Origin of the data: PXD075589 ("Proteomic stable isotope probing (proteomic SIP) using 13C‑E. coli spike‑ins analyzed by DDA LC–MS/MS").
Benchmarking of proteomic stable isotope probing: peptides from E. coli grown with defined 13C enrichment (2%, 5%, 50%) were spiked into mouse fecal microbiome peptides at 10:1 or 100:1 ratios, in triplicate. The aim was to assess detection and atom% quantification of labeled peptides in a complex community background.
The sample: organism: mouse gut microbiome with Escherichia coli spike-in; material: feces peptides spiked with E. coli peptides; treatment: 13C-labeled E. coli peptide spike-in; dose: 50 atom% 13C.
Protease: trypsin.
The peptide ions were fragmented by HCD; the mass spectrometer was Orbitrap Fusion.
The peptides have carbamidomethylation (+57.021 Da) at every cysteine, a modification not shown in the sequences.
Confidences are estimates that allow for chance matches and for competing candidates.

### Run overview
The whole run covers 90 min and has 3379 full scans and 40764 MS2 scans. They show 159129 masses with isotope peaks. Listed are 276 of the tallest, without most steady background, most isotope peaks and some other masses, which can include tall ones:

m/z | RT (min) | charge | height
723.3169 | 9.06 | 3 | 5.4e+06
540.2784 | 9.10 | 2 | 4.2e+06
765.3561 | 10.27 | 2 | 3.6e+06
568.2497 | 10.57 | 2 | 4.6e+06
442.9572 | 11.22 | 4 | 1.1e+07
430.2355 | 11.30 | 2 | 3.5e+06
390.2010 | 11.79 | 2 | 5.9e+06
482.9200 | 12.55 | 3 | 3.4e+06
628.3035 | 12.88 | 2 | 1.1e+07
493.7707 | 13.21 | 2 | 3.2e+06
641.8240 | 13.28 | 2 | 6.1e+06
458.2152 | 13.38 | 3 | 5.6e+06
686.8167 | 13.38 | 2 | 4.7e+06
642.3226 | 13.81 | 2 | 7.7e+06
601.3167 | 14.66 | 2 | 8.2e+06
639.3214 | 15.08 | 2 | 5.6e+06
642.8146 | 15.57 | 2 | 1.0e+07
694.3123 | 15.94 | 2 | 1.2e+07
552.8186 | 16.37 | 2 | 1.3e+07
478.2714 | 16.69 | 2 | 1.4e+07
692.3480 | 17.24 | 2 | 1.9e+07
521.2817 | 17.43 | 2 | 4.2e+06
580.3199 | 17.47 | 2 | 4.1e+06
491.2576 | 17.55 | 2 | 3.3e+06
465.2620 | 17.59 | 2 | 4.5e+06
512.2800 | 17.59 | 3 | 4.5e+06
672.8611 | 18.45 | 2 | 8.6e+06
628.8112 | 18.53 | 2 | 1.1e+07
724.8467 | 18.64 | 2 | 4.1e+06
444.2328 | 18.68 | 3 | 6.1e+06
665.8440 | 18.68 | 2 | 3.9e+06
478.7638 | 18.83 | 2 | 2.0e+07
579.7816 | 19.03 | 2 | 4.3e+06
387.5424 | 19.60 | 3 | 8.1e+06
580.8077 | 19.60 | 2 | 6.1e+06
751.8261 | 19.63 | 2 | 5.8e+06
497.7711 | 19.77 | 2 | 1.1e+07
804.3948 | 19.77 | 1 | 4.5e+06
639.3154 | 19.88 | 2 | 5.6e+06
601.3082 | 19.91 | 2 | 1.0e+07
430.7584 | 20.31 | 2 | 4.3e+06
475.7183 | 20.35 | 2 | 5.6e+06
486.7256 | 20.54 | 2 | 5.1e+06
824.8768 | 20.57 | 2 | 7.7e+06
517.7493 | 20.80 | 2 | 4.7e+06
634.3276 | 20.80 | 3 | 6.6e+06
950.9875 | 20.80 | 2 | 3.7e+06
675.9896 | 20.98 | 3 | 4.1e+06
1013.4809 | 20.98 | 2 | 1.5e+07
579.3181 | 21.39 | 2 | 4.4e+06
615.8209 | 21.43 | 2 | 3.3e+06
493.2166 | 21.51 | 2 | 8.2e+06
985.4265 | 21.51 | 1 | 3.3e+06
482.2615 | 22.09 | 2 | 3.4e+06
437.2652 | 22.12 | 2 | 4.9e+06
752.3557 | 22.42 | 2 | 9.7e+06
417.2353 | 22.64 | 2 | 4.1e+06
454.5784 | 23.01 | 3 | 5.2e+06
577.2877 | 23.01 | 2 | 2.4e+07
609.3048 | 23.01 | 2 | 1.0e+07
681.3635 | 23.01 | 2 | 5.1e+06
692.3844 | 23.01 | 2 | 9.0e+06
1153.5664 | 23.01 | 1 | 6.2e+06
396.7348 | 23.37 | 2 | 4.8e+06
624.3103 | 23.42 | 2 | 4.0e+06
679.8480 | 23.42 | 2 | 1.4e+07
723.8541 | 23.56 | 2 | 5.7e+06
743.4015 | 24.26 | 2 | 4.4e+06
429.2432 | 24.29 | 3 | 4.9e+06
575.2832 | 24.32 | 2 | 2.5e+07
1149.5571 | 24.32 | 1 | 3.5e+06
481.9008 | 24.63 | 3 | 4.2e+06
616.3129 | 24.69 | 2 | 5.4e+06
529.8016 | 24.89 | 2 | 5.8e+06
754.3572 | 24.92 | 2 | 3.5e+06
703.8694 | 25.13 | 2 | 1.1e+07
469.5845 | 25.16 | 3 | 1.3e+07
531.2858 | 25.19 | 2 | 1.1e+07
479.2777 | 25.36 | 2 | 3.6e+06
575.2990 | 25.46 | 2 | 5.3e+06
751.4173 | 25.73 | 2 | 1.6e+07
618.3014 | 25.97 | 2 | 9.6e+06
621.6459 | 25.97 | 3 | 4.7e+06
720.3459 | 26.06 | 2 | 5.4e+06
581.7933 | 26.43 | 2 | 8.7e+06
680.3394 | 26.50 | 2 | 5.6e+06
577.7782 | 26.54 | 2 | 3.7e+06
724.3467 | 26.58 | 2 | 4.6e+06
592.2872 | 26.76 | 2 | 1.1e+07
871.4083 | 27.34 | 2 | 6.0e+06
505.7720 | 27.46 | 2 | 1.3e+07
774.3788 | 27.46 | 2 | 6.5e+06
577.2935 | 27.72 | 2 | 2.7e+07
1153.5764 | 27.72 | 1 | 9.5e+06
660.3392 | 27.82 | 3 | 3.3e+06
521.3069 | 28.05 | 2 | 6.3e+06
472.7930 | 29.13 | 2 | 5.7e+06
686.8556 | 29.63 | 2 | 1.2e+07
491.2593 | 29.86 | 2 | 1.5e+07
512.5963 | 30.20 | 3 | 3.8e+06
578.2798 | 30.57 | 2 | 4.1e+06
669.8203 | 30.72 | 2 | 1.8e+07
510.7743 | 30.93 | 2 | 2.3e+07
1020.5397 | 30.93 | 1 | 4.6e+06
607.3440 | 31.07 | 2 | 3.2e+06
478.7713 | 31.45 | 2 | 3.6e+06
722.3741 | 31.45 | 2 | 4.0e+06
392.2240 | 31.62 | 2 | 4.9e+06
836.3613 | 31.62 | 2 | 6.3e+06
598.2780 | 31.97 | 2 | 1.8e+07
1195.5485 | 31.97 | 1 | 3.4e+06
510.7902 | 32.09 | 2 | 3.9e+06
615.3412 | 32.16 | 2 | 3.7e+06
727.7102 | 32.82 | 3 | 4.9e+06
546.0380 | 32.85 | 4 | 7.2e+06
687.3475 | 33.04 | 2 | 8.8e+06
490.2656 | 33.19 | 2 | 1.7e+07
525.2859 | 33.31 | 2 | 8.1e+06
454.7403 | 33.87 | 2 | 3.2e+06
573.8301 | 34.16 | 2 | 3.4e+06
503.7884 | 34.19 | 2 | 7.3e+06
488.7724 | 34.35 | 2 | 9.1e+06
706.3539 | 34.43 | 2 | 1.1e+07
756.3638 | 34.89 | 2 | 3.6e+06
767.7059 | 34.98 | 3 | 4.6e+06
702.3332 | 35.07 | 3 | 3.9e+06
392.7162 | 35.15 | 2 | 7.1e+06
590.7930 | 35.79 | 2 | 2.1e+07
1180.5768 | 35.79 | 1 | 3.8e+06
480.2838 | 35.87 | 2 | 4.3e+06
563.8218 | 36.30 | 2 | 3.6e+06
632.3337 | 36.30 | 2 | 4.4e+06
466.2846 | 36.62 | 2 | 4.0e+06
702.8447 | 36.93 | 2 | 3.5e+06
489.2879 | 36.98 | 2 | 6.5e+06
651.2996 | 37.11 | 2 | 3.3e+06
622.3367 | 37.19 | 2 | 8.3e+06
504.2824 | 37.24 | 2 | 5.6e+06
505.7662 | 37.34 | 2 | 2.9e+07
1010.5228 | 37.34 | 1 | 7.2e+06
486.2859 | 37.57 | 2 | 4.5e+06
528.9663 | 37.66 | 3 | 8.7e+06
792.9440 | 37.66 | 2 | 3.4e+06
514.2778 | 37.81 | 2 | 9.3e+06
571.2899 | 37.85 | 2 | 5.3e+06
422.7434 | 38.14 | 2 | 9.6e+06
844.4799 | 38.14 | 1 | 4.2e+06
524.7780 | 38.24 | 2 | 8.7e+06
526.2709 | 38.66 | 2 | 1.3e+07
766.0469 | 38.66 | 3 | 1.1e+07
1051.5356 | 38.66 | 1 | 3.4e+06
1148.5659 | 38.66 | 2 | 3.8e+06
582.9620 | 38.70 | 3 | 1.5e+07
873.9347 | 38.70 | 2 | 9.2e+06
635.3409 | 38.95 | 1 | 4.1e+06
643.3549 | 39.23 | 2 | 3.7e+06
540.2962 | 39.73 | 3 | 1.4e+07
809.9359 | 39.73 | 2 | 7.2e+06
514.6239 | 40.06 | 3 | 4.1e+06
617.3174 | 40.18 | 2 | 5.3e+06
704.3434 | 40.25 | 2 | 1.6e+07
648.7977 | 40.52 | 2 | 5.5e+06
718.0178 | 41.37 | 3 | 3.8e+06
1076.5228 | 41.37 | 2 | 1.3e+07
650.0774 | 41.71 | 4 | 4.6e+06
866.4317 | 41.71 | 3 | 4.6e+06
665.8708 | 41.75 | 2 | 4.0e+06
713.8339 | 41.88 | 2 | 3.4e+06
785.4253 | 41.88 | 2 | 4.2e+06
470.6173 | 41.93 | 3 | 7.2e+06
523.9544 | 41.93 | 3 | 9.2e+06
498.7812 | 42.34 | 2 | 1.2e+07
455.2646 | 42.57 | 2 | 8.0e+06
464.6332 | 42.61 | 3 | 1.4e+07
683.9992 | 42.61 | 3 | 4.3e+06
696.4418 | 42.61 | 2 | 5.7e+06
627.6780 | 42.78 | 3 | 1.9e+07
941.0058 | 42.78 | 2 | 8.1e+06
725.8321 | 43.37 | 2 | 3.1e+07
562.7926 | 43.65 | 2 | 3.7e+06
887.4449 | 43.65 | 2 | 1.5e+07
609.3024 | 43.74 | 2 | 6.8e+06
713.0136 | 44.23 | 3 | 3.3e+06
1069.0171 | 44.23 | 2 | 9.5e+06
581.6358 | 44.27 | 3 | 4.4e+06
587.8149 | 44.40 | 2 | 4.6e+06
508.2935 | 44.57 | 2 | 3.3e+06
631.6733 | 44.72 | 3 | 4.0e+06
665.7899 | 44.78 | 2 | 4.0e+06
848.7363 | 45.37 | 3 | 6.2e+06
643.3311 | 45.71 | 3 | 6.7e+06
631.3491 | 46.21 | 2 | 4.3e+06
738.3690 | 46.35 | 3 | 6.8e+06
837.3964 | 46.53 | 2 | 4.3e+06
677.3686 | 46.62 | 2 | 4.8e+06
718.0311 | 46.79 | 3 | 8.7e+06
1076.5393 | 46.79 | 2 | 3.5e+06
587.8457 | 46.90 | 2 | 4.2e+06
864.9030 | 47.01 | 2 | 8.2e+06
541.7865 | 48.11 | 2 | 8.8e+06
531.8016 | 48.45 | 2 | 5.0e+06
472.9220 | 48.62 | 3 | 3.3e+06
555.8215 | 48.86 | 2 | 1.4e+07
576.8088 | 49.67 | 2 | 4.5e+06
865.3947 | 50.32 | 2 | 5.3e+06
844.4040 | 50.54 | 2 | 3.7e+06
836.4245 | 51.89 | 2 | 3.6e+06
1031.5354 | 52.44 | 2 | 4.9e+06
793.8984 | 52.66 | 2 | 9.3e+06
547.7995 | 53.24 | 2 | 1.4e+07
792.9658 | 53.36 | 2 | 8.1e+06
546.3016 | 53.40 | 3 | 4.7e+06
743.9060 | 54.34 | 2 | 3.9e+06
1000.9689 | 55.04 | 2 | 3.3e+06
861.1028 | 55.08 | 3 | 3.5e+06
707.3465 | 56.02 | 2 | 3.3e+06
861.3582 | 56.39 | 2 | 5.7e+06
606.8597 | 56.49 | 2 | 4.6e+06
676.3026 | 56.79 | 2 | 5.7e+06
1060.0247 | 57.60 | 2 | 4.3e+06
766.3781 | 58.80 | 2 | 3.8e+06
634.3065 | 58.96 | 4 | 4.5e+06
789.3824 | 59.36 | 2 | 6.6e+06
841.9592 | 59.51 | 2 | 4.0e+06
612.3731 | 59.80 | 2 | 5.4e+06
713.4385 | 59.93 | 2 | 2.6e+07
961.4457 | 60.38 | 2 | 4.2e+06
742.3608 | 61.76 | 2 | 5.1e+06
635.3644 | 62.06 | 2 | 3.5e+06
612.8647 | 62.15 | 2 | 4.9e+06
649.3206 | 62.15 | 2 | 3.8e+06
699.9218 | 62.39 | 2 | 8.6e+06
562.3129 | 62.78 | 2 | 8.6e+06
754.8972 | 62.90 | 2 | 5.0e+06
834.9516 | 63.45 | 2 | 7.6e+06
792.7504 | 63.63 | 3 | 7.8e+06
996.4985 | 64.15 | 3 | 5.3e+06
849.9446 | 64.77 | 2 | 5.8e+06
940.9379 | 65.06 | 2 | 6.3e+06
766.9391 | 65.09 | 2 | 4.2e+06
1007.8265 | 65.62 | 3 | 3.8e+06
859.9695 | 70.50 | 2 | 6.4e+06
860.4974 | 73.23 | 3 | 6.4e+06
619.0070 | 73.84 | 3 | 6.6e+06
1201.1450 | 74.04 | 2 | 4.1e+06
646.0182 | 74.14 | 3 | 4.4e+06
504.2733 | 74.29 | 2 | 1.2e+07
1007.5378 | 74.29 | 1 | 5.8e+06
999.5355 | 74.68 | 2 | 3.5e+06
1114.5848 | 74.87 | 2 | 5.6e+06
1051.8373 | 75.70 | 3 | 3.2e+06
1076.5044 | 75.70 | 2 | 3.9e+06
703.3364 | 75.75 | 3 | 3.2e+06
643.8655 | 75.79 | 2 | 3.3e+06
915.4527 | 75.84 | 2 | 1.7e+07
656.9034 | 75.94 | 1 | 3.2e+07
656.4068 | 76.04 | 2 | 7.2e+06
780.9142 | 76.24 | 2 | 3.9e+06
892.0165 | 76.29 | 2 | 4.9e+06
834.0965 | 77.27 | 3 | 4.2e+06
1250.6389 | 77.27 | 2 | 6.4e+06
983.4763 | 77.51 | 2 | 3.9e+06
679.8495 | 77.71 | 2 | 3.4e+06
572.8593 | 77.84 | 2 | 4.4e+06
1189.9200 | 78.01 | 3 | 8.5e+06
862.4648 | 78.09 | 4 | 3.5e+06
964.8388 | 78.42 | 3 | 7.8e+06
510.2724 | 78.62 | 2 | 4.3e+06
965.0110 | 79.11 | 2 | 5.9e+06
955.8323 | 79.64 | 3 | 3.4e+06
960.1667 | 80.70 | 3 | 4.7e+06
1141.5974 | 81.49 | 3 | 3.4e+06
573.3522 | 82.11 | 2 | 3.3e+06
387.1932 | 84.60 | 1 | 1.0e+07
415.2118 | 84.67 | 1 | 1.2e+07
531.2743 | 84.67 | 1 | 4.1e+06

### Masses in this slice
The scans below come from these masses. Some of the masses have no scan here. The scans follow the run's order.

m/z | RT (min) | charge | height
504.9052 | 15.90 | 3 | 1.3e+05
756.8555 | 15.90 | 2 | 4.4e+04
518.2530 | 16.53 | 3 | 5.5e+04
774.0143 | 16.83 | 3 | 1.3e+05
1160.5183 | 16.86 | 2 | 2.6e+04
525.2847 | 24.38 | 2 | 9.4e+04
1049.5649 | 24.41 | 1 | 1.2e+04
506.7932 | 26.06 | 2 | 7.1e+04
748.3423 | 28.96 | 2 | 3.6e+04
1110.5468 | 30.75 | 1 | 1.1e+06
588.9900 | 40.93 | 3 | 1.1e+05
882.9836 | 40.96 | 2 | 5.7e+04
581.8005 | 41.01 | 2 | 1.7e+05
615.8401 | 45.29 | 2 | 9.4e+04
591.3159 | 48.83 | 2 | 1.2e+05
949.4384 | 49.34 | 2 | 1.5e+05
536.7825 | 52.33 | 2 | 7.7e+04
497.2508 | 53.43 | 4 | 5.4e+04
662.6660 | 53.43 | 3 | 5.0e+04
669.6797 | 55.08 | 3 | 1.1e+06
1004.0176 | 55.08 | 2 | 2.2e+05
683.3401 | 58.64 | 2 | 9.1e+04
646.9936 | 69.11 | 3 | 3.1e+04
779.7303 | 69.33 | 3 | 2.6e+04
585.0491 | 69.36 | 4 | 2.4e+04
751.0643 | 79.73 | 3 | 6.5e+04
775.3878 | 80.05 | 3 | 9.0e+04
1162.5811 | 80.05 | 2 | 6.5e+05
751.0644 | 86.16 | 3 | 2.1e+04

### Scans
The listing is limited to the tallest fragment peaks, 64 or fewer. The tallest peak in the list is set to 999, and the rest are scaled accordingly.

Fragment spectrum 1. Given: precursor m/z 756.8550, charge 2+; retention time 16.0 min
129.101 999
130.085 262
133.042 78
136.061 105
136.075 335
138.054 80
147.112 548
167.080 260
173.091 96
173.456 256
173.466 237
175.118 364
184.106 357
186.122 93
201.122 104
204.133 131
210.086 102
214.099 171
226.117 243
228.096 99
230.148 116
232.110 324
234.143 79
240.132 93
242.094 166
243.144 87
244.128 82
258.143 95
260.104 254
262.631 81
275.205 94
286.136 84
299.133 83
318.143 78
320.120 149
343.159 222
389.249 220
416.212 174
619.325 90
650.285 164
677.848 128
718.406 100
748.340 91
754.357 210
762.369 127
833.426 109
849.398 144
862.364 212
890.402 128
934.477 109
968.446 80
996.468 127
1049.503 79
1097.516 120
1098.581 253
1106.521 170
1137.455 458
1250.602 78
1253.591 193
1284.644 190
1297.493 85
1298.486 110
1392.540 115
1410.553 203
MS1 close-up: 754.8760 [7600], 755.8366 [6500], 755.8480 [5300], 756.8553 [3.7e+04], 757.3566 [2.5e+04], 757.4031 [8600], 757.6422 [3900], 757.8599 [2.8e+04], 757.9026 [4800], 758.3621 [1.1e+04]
Fragment annotation: y1-H2O 129.101; y1 147.112; a2 232.110; y1-NH3 130.085; b2 260.104; y3 389.249; y11 1253.591; y10 1106.521; b2-H2O 242.094; internal-FGD 320.120; y7 833.426; y8 934.477; y6 718.406; y2 275.205; precursor-NH3²⁺ 748.340; y9 1049.503
Top candidate: QMFGDTDETVNKK
Reliability: 99%

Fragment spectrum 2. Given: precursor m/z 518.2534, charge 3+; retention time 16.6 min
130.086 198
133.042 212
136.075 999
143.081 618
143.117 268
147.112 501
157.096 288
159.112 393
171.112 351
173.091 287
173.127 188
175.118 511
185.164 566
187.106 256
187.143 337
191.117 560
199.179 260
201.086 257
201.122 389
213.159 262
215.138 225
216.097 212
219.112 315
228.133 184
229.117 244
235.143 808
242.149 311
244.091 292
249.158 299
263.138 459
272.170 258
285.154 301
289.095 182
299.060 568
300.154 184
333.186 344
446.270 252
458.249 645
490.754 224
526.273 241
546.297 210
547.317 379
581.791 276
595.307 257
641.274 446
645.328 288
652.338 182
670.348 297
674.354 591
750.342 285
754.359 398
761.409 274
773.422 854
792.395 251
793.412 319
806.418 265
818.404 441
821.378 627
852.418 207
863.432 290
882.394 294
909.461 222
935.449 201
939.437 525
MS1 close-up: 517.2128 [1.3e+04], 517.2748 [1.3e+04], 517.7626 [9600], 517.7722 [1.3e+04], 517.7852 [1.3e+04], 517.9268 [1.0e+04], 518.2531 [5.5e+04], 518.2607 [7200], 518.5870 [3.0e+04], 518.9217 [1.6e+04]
Fragment annotation: y3 458.249; b2 143.081; y1 175.118; y11-NH3²⁺ 581.791; y4 595.307; y10²⁺ 526.273; y9²⁺ 490.754; y8 909.461; C(cam) immonium 133.042
Top candidate: AAACQAAGGTVHPWR
Reliability: 90%

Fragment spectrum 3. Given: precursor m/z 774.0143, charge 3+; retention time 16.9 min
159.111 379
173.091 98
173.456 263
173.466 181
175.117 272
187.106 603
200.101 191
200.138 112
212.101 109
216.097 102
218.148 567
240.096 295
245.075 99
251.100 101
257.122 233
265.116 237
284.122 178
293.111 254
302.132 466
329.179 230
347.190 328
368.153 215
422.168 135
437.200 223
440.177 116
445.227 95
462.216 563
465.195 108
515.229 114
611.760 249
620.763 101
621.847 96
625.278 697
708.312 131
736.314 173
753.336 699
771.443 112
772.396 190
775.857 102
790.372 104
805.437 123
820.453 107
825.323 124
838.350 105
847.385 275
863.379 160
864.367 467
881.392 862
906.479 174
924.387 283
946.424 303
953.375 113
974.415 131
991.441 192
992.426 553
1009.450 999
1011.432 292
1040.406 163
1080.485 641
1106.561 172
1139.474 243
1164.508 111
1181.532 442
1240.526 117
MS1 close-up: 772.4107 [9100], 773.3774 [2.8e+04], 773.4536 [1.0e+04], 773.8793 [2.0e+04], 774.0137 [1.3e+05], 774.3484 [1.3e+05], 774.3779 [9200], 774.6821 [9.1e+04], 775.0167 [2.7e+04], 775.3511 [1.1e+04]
Fragment annotation: y8 1009.450; y7 881.392; y6 753.336; y5 625.278; y9 1080.485; b2 187.106; y2 218.148; y4 462.216; y8-NH3 992.426; y15²⁺ 864.367; b3 302.132; y10 1181.532; a2 159.111; y3 347.190; b8 924.387; b11-H2O²⁺ 611.760; b10 1139.474; internal-QQ 257.122; y3-H2O 329.179; a4 437.200; y8-H2O 991.441; internal-AQ 200.101; b3-H2O 284.122; y6-NH3 736.314; y7-H2O 863.379; b6 708.312; b11 1240.526; y2-H2O 200.138; y10-NH3 1164.508; b4 465.195; internal-SQ 216.097; b11²⁺ 620.763; internal-DE 245.075; internal-TA 173.091
Top candidate: VSDYKDTDSQTAQQQYDEAK
Reliability: 99%

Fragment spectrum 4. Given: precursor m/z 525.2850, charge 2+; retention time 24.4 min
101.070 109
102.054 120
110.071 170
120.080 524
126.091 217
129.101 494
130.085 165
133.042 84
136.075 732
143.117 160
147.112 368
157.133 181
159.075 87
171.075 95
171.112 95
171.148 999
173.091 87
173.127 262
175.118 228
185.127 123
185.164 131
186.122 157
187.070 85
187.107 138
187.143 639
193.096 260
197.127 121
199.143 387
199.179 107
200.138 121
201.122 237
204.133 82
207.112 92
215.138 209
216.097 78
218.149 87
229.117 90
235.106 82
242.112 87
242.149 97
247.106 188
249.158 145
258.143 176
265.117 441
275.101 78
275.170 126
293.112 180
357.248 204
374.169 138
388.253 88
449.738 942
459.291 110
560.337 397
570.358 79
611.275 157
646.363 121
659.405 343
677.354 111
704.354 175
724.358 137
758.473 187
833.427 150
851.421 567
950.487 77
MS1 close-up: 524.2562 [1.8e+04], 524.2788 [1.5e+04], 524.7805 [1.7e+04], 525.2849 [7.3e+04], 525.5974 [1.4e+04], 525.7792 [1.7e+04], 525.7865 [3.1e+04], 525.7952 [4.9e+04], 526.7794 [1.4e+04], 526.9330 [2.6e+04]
Fragment annotation: a2 171.148; y7 851.421; F immonium 120.080; y1-H2O 129.101; b2 199.143; y1 147.112; y6 704.354; y1-NH3 130.085; Q immonium 101.070; y8 950.487
Top candidate: VVFSNLQDK
Reliability: 90%
Other candidates: VVFSNLDQK (confidence 10%)

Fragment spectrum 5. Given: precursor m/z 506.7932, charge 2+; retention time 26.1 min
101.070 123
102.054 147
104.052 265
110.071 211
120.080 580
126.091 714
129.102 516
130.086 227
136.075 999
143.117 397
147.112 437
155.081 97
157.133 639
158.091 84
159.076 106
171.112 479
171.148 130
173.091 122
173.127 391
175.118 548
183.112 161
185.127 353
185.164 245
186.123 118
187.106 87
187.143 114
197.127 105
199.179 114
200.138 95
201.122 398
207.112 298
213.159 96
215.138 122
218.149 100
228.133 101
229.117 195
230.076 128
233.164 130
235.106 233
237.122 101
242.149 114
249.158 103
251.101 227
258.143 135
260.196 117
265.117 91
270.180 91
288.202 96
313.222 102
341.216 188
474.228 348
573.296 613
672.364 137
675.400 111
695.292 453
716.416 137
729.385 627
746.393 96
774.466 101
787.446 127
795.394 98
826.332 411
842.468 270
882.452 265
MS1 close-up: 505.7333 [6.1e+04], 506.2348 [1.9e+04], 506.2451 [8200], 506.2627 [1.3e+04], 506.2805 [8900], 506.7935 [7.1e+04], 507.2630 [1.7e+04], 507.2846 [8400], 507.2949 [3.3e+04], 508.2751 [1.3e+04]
Fragment annotation: y7 729.385; y5 573.296; y1 175.118; b2 171.112; a2 143.117; y4 474.228; y8 842.468; b4 341.216; y6 672.364; internal-ALG 242.149; a4 313.222; internal-LGV 270.180; y1-NH3 158.091
Top candidate: VALGVVSPDR
Reliability: 95%

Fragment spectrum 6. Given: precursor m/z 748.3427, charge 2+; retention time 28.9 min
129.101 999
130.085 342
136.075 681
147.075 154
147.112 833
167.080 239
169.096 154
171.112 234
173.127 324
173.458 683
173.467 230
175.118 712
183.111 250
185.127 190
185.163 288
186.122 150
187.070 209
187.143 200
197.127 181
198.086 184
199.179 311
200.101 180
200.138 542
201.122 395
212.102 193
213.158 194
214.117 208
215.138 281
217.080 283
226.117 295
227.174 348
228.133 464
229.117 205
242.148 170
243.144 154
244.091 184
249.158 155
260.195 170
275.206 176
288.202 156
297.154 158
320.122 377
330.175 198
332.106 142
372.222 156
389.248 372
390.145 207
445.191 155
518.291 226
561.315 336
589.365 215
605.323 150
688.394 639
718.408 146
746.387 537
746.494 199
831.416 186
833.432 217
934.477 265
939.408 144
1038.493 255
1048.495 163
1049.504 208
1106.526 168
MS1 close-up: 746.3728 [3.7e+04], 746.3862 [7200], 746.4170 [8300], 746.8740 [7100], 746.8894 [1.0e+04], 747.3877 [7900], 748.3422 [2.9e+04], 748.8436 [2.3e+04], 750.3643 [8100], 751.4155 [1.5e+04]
Against scan 1, this peptide measures about 17.02 Da lighter. Shared peaks include scan 1's y1, y2, y3, y6, y7, y8, y9 and y10.
Fragment annotation: y1-H2O 129.101; y1 147.112; y3 389.248; y1-NH3 130.085; y8 934.477; y7 833.432; y5 589.365; y9 1049.504; b3 390.145; y2 275.206; y10 1106.526; y3-NH3 372.222; y6 718.408
Top candidate: (-17.03)-QMFGDTDETVNKK
Reliability: 99%

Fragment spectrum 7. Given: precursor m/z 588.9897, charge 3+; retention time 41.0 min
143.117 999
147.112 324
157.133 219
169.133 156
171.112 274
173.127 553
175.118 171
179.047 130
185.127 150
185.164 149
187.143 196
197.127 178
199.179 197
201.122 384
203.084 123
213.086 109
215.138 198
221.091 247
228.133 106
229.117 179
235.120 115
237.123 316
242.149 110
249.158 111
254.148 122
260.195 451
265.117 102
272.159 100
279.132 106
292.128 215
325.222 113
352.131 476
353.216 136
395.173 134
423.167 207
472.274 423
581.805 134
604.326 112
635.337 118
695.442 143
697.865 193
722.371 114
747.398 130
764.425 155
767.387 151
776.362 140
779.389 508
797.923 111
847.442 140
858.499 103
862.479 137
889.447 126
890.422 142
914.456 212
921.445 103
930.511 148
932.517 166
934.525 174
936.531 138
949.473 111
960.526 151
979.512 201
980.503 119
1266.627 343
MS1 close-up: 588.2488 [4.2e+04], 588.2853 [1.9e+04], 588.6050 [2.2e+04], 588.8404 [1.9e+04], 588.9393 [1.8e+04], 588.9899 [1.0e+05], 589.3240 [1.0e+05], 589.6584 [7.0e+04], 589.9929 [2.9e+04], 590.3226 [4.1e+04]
Fragment annotation: a2 143.117; y7 779.389; y2 260.195; y4 472.274; y11 1266.627; y1 147.112; b2 171.112; y12²⁺ 697.865; b7 695.442; y8-NH3 890.422; b4-H2O 353.216; y13²⁺ 747.398; b3-H2O 254.148; y5 635.337; y6 722.371; internal-VKP 325.222; y14²⁺ 797.923; b8 858.499; b3 272.159
Top candidate: GITVKPVYQGSYPDLK
Reliability: 99%

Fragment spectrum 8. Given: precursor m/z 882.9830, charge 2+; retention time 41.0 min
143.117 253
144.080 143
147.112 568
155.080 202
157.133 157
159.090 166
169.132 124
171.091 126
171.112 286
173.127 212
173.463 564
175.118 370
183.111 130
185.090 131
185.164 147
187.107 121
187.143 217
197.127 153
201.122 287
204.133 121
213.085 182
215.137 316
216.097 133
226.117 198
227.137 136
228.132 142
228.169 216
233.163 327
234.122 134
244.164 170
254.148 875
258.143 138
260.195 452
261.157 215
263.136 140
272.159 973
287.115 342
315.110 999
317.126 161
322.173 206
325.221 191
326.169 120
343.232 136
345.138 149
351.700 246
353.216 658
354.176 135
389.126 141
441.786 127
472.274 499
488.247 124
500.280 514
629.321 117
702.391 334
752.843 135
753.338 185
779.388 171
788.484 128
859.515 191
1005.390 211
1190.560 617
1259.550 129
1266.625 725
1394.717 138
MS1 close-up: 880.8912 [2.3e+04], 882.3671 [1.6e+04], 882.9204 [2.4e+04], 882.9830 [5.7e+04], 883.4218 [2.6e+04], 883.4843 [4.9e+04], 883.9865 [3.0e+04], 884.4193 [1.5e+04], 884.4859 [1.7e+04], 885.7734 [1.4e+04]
The same neutral mass as scan 7, at another charge and at about the same time. Recurring here: that scan's b2, b3, y1, y2, y4, y7 and y11.
Fragment annotation: b3 272.159; b3-H2O 254.148; y11 1266.625; b4-H2O 353.216; y1 147.112; y4 472.274; y2 260.195; b2 171.112; a2 143.117; internal-VKP 325.221; y7 779.388; a3 244.164; y12 1394.717; internal-PVYQ 488.247; internal-PDL 326.169
Top candidate: GITVKPVYQGSYPDLK
Reliability: 99%

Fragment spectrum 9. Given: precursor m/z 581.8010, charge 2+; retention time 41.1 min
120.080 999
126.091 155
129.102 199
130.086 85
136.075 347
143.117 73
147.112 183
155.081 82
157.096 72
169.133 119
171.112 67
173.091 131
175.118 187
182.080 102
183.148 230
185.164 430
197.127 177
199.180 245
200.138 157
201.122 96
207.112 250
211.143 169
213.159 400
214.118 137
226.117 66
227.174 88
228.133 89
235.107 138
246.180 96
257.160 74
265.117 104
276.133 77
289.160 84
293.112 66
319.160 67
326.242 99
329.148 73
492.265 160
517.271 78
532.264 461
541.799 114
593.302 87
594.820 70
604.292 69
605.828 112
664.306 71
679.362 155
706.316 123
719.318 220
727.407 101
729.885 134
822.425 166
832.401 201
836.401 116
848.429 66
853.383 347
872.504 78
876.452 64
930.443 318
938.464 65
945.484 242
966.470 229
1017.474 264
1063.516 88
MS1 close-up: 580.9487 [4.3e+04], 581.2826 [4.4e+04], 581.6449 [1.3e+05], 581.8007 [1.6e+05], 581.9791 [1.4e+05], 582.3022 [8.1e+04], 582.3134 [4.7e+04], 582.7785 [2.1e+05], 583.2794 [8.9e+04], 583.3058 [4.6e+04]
Fragment annotation: F immonium 120.080; y9²⁺ 532.264; y7 853.383; y8 966.470; y1-H2O 129.102; y1 147.112; b2 197.127; y6 706.316; a2 169.133; y9 1063.516; y1-NH3 130.086; y3 319.160
Top candidate: VPLFCNIGDK
Reliability: 99%

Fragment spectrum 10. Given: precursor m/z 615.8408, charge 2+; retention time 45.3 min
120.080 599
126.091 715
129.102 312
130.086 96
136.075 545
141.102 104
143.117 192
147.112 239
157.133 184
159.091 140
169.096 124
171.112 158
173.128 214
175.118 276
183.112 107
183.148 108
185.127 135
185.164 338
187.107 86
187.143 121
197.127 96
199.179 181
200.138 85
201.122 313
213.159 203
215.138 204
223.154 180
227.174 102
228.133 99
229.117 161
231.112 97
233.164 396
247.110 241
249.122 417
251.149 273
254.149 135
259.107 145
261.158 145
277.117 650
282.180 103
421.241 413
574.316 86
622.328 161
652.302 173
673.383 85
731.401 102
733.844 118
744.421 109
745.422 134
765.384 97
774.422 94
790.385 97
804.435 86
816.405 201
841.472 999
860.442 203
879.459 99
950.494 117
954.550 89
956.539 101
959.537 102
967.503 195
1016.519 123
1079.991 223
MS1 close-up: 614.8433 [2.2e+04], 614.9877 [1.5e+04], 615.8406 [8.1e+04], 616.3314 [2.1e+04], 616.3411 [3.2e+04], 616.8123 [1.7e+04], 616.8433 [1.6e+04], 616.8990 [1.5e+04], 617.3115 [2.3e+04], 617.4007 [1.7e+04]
Fragment annotation: y8 841.472; b2 277.117; F immonium 120.080; a2 249.122; y8²⁺ 421.241; y1-H2O 129.102; y1 147.112; b2-H2O 259.107; y7 744.421; internal-IPA 282.180; y1-NH3 130.086; y9 954.550; y5 574.316; y6 673.383
Top candidate: EFIPAVEQGLK
Reliability: 99%

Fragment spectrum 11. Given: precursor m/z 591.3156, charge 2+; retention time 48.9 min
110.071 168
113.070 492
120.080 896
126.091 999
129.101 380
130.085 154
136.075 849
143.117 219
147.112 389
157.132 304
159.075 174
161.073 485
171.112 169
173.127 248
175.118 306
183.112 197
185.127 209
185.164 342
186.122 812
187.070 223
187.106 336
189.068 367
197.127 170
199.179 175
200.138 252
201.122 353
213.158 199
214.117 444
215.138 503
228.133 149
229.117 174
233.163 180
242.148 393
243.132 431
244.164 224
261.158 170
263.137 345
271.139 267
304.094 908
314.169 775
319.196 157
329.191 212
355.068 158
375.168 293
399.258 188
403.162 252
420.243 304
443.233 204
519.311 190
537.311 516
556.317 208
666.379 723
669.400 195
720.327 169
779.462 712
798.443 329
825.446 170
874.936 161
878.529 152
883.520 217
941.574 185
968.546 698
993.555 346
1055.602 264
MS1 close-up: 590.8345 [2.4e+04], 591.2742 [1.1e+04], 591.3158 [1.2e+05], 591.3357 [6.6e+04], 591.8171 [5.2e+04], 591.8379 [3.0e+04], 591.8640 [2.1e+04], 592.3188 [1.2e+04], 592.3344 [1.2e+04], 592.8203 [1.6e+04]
Fragment annotation: b3 304.094; F immonium 120.080; y6 666.379; y7 779.462; a2 161.073; y1 147.112; y1-H2O 129.101; b2 189.068; y2-NH3 201.122; y9 993.555; y4 420.243; a4 375.168; y2-H2O 200.138; b4 403.162; y5 519.311; y3 319.196; y1-NH3 130.085; y8 878.529
Top candidate: GMDVIFVTTAK
Reliability: 99%

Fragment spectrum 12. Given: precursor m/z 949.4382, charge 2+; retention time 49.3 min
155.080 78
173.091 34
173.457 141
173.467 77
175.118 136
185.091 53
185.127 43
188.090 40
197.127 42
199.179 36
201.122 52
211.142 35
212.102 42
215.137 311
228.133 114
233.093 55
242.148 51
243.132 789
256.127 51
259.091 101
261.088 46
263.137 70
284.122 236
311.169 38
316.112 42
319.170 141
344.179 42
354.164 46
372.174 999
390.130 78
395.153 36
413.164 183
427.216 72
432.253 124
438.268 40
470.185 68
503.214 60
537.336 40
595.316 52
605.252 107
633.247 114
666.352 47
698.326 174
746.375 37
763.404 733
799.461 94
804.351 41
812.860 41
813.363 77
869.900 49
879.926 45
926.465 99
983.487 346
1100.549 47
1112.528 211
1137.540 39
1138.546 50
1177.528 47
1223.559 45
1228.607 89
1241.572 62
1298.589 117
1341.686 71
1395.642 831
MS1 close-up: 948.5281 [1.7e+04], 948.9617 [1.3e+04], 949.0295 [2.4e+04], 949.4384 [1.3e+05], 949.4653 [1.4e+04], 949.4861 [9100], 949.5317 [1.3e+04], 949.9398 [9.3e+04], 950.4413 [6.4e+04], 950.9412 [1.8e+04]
Fragment annotation: b3 372.174; y13 1395.642; b2 243.132; y7 763.404; y9 983.487; a2 215.137; internal-PGE 284.122; y10 1112.528; internal-PGEE 413.164; y13²⁺ 698.326; y3 319.170; y1 175.118; y4 432.253; y12 1298.589; internal-PGEEGY 633.247; internal-EE 259.091; y8 926.465; internal-PG 155.080; internal-EEM 390.130; internal-PGEEG 470.185; y11 1241.572; b4 503.214; internal-EM-CO 233.093; y5 595.316; y6 666.352; internal-EM 261.088; b3-H2O 354.164; y11-H2O 1223.559; a3 344.179; internal-GEE 316.112; y7-NH3 746.375
Top candidate: LEEMPGEEGYPAYLGSR
Reliability: 99%

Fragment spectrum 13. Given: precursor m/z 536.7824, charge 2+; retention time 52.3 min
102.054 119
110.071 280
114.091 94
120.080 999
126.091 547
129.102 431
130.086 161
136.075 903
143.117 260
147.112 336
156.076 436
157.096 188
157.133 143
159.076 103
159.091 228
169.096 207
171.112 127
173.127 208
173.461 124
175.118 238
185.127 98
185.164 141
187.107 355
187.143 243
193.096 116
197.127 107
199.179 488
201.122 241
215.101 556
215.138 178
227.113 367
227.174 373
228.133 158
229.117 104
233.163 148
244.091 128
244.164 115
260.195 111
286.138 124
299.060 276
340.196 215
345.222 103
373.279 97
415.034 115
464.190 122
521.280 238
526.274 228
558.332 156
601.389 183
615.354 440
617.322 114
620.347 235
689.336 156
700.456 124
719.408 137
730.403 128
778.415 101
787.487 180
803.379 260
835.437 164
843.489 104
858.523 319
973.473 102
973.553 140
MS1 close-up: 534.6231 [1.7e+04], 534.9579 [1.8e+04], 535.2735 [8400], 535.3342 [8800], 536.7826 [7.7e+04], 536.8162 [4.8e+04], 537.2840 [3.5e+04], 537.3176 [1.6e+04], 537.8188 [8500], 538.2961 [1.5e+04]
Fragment annotation: Y immonium 136.075; y1 156.076; a2 129.102; y2 227.113; H immonium 110.071; y6 803.379; W immonium 159.091; y4 526.274; y3 340.196; b2 157.096; y5 689.336; internal-NYW 464.190
Top candidate: VGINYWLAH
Reliability: 99%

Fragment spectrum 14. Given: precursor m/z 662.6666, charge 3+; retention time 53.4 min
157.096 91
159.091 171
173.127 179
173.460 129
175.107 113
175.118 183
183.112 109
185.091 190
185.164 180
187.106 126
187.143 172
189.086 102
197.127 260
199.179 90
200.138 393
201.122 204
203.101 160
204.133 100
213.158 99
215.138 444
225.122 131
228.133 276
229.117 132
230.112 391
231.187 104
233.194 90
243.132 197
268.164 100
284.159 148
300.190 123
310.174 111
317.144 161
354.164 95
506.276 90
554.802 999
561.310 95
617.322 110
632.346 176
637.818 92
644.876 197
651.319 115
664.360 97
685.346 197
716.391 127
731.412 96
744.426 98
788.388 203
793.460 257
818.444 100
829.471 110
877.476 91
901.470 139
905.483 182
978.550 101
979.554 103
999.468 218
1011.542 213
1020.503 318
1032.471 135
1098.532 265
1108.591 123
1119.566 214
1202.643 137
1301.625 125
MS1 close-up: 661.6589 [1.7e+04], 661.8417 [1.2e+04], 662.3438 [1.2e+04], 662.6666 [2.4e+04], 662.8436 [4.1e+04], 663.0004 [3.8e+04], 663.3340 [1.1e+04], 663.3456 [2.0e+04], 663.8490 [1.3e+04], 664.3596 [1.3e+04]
Fragment annotation: b2 200.138; y6 788.388; b6 685.346; y7 901.470; y11 1301.625; y11²⁺ 651.319; b2-NH3 183.112
Top candidate: AKEDLQPSDTLEDLFHK
Reliability: 90%

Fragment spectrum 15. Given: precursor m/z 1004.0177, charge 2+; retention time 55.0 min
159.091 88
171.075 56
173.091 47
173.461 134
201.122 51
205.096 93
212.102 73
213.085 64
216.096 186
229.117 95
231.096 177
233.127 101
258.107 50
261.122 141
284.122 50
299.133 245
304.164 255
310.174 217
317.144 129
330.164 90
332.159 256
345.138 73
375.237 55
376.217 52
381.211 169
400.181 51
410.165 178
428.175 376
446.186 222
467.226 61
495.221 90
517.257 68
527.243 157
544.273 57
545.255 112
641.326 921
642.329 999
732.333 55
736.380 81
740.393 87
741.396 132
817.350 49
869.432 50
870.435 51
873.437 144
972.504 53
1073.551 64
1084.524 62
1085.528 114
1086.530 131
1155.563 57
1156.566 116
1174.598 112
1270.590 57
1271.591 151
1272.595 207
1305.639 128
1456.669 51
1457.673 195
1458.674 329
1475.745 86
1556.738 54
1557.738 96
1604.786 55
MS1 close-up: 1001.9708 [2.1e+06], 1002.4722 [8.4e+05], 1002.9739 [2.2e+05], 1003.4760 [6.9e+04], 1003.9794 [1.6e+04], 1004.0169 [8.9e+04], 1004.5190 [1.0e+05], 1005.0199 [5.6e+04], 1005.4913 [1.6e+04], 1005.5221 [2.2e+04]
Fragment annotation: b3 304.164; y8 873.437; y12 1305.639; y11 1174.598; b2 205.096; y14 1475.745; y7 736.380; y10 1073.551; y15 1604.786; y9 972.504; y3 376.217
Top candidate: FGVVEGLMTTVHSTTATQK
Reliability: 90%

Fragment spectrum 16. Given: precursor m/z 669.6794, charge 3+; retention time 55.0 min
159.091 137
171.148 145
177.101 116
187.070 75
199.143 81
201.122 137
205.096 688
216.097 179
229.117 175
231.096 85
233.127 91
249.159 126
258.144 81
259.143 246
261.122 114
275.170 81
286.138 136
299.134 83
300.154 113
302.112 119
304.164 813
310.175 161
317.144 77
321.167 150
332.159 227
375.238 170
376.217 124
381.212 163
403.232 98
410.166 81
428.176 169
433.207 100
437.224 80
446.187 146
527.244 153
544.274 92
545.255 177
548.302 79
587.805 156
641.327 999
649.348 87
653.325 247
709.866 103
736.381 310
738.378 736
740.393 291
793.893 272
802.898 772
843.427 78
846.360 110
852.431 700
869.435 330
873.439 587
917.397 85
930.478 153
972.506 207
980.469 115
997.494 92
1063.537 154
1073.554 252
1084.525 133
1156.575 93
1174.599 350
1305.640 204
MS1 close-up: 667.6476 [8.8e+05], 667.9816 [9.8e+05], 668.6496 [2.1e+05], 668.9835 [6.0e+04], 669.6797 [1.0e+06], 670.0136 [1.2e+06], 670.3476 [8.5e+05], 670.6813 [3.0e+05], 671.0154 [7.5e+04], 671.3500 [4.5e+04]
The same neutral mass as scan 15, in a different charge state and at about the same time. Shared peaks include that scan's b3, y3, y7, y8, y9, y10, y11 and y12.
Fragment annotation: b3 304.164; y15²⁺ 802.898; y14²⁺ 738.378; y16²⁺ 852.431; b2 205.096; y8 873.439; y11 1174.599; y7 736.381; y15-H2O²⁺ 793.893; y10 1073.554; y12²⁺ 653.325; y9 972.506; y12 1305.640; internal-VE 229.117; a4 375.238; y11²⁺ 587.805; y18²⁺ 930.478; internal-VV-CO 171.148; internal-TV 201.122; internal-VEG 286.138; y3 376.217; a2 177.101; internal-EGL 300.154; y13²⁺ 709.866; internal-MTTV 433.207; b4 403.232; y6 649.348; y2 275.170; internal-VV 199.143; y2-NH3 258.144; y8²⁺ 437.224; y5 548.302; y16-H2O²⁺ 843.427; internal-EG 187.070
Top candidate: FGVVEGLMTTVHSTTATQK
Reliability: 99%

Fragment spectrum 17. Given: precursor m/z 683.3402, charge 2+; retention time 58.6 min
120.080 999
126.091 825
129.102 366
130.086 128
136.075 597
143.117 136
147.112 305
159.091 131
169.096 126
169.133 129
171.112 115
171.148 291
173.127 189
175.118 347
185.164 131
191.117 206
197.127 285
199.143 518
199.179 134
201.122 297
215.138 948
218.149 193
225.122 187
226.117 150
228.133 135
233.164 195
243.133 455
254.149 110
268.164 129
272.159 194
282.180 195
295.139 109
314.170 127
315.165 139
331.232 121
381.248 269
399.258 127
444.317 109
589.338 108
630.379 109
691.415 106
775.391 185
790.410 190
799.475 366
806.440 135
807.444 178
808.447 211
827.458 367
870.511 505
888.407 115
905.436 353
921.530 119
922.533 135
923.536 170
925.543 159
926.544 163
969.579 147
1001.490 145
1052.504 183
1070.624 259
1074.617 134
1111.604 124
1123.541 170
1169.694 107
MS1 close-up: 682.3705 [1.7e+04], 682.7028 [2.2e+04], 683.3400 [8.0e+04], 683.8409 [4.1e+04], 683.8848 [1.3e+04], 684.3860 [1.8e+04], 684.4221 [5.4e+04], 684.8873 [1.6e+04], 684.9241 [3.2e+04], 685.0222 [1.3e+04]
Fragment annotation: F immonium 120.080; a2 215.138; b2 243.133; y1-H2O 129.102; y8 905.436; y1 147.112; y2-NH3 201.122; y2 218.149; y7 790.410; b2-H2O 225.122; y9 1052.504; y10 1123.541; y1-NH3 130.086; b3 314.170; y3 331.232; y8-NH3 888.407; y4 444.317; y6 630.379
Top candidate: ELAFDCADLLAK
Reliability: 99%

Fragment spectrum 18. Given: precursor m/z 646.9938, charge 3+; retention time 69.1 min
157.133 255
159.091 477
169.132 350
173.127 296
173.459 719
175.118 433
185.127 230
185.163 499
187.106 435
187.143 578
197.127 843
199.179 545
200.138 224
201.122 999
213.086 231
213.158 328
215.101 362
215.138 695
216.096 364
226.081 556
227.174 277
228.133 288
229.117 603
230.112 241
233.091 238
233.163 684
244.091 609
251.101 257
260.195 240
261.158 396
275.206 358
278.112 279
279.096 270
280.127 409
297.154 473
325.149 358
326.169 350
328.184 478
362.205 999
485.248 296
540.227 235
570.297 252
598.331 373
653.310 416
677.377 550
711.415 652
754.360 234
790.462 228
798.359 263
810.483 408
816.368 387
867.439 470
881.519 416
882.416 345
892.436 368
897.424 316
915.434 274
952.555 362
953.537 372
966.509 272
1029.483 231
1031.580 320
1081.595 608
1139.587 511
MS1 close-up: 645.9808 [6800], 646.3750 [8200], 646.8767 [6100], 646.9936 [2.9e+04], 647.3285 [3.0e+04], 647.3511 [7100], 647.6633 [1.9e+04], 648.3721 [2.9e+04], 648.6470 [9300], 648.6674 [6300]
Fragment annotation: b2 244.091; b2-H2O 226.081; y6 677.377; y10 1139.587; y3-NH3²⁺ 187.106; a2 216.096; y2 275.206; b3-H2O 325.149; y10²⁺ 570.297; y7 790.462
Top candidate: ENVENTLGEYLSSLDKK
Reliability: 90%

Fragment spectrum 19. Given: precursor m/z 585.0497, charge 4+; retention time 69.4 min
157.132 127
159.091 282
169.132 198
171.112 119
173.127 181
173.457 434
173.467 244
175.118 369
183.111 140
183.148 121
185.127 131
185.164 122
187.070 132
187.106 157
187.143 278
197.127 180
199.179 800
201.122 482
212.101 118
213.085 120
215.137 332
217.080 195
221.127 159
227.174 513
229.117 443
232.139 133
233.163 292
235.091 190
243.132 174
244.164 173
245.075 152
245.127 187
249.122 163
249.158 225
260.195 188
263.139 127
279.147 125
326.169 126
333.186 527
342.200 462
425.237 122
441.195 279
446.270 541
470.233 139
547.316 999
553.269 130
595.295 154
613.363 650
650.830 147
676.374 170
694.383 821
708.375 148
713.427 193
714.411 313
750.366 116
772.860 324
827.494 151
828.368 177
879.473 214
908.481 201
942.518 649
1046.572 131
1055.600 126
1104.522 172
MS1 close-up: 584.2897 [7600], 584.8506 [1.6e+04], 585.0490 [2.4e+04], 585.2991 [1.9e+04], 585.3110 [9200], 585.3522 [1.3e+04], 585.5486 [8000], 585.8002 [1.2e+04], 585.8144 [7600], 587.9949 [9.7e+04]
Fragment annotation: y5 547.316; y6 694.383; y4 446.270; y3 333.186; y1 175.118; b13²⁺ 772.860; internal-PVED 441.195; y8 908.481; b9 1104.522; y6-H2O 676.374; b11²⁺ 650.830; b4 470.233; y2 232.139; internal-PVE 326.169
Top candidate: RPTDKPFMMPVEDVFTITGR
Reliability: 99%

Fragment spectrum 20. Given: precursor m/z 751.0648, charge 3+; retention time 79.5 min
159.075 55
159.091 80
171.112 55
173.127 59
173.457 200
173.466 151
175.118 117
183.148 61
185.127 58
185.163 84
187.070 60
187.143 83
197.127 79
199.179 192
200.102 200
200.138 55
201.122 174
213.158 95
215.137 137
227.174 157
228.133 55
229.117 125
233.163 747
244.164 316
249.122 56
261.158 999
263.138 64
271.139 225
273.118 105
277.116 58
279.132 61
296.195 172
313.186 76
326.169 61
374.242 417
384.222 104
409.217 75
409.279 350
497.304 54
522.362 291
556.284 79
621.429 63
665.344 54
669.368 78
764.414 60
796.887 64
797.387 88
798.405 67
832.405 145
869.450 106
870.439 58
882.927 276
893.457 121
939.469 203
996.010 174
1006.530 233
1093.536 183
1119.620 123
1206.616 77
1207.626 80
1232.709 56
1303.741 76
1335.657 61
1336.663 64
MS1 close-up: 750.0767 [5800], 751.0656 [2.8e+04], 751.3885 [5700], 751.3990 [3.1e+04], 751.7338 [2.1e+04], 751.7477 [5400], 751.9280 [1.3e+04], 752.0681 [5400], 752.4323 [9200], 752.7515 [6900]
Fragment annotation: b2 261.158; a2 233.163; b3 374.242; y15²⁺ 882.927; y16²⁺ 939.469; internal-LI-CO 199.179; y9 1093.536; internal-LS 201.122; y17²⁺ 996.010; internal-LI 227.174; y14²⁺ 832.405; internal-IT 215.137; y1 175.118; y7 869.450; y13²⁺ M+1 797.387; internal-IT-CO 187.143; y10 M+1 1207.626; internal-IT-H2O 197.127; y4 556.284; y5 669.368; y10 1206.616; y3 409.217; y6 798.405; y13²⁺ 796.887; y11 M+1 1336.663; y11 1335.657; internal-LS-CO 173.127
Top candidate: IFLITAEQELSHAELFFSR
Reliability: 99%

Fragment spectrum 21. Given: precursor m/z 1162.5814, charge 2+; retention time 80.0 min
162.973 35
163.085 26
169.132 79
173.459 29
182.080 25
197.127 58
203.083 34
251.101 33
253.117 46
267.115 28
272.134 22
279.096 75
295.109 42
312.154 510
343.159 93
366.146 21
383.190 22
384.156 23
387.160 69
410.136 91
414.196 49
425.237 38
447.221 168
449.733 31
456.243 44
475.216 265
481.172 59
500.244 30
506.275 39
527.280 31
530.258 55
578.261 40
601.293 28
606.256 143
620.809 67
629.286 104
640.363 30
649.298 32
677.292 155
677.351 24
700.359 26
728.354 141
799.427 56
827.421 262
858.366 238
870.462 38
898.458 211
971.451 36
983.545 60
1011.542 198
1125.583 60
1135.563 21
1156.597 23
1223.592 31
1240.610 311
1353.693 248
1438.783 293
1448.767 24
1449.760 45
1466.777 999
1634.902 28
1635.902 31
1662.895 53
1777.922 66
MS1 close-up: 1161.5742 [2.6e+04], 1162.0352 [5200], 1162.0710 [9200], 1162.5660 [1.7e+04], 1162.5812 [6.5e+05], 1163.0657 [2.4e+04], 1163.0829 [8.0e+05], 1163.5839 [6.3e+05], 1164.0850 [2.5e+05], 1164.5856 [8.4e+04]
Fragment annotation: b13 1466.777; internal-PVD 312.154; b11 1240.610; a13 1438.783; internal-PVDY 475.216; b7 827.421; b12 1353.693; y7 858.366; b8 898.458; b9 1011.542; internal-PVDYMA 677.292; internal-PVDYM 606.256; b6 728.354; b5 629.286; internal-IND 343.159; internal-DYM 410.136; internal-PV-CO 169.132; internal-DY 279.096; b3 387.160; b11²⁺ 620.809; b16 1777.922; b10 1125.583; a9 983.545; internal-DYMA 481.172; internal-PV 197.127; a7 799.427; b15 1662.895; internal-AIND 414.196; y2 253.117; b13-NH3 1449.760; internal-INDL 456.243; internal-YM 295.109; a8 870.462; internal-LPVD 425.237; y8 971.451; internal-MA 203.083; internal-DY-CO 251.101; a15 M+1 1635.902; b11-NH3 1223.592; b4 500.244; a15 1634.902; internal-YM-CO 267.115; a5 601.293; a6 700.359; y1 182.080; b12²⁺ 677.351; b13-H2O 1448.767; y3 384.156; b2 272.134; y3-H2O 366.146
Top candidate: RDDIEVVAINDLLPVDYMAY
Reliability: 99%

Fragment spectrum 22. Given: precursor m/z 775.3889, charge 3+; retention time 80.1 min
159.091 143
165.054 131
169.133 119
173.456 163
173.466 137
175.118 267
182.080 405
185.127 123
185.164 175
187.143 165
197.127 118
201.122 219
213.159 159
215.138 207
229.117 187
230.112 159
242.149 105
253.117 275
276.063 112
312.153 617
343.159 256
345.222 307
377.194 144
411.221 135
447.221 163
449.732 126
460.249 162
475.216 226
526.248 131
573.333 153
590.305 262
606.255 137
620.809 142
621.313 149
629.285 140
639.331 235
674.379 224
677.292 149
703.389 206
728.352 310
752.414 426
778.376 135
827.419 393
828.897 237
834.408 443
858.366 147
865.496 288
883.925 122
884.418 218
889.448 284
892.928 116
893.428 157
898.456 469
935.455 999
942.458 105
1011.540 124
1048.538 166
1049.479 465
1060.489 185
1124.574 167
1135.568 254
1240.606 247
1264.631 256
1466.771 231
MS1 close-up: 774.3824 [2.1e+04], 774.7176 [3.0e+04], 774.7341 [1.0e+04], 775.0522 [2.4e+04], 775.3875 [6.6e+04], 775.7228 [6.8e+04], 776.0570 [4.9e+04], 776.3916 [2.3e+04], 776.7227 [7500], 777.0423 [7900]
The same neutral mass as scan 21, in a different charge state and at about the same time. The peaks in common include scan 21's b8, b9, b11, b11²⁺, b13, y1, y2 and y7.
Fragment annotation: internal-PVD 312.153; b8 898.456; y1 182.080; b7 827.419; b6 728.352; y2 253.117; internal-IND 343.159; b11 1240.606; b13 1466.771; internal-PVDY 475.216; internal-PVDYMA 677.292; b11²⁺ M+1 621.313; y7 858.366; b11²⁺ 620.809; b5 629.285; internal-PVDYM 606.255; b8²⁺ 449.732; b9 1011.540
Top candidate: RDDIEVVAINDLLPVDYMAY
Reliability: 90%

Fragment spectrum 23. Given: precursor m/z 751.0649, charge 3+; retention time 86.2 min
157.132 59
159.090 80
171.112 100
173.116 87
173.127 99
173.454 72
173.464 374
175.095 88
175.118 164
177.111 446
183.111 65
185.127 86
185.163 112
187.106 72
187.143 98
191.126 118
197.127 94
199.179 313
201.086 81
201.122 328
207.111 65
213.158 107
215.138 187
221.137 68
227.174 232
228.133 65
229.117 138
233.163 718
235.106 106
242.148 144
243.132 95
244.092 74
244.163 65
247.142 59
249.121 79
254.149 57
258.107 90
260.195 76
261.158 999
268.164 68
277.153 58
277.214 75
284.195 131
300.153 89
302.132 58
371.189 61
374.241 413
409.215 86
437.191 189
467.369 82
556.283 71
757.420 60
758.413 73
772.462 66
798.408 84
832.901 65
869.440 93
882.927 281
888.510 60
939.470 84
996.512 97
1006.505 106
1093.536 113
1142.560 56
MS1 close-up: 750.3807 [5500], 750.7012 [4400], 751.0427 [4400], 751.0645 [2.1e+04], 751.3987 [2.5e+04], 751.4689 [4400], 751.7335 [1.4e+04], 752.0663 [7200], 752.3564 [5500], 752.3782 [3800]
Same precursor as scan 20, but 7 min later. Shared peaks include that scan's y1, y3, y4, y6, y7, y9, y15²⁺ and y16²⁺.
Fragment annotation: b2 261.158; a2 233.163; b3 374.241; y15²⁺ 882.927; y1 175.118; y9 1093.536; y8 1006.505; y7 869.440; y3 409.215; y6 798.408; y16²⁺ 939.470; y4 556.283; internal-QEL 371.189; internal-TAE 302.132
Top candidate: IFLITAEQELSHAELFFSR
Reliability: 99%

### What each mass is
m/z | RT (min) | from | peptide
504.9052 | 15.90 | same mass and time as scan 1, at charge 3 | QMFGDTDETVNKK
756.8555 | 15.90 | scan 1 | QMFGDTDETVNKK
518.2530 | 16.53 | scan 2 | AAACQAAGGTVHPWR
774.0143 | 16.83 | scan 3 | VSDYKDTDSQTAQQQYDEAK
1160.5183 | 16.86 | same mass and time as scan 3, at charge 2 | VSDYKDTDSQTAQQQYDEAK
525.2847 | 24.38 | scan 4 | VVFSNLQDK
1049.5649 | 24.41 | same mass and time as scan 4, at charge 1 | VVFSNLQDK
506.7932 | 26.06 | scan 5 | VALGVVSPDR
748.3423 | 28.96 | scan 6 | (-17.03)-QMFGDTDETVNKK
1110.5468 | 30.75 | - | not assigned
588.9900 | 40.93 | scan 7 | GITVKPVYQGSYPDLK
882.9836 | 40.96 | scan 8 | GITVKPVYQGSYPDLK
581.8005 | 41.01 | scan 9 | VPLFCNIGDK
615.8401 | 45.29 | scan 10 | EFIPAVEQGLK
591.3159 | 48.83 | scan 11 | GMDVIFVTTAK
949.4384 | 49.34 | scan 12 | LEEMPGEEGYPAYLGSR
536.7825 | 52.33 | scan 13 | VGINYWLAH
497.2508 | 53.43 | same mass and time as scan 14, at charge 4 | AKEDLQPSDTLEDLFHK
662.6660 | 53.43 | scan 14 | AKEDLQPSDTLEDLFHK
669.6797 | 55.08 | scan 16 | FGVVEGLMTTVHSTTATQK
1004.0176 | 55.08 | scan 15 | FGVVEGLMTTVHSTTATQK
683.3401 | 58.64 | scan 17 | ELAFDCADLLAK
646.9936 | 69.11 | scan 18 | ENVENTLGEYLSSLDKK
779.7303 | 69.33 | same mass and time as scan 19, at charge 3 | RPTDKPFMMPVEDVFTITGR
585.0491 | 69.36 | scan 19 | RPTDKPFMMPVEDVFTITGR
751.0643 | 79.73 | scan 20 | IFLITAEQELSHAELFFSR
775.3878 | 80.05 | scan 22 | RDDIEVVAINDLLPVDYMAY
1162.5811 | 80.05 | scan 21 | RDDIEVVAINDLLPVDYMAY
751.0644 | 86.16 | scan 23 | IFLITAEQELSHAELFFSR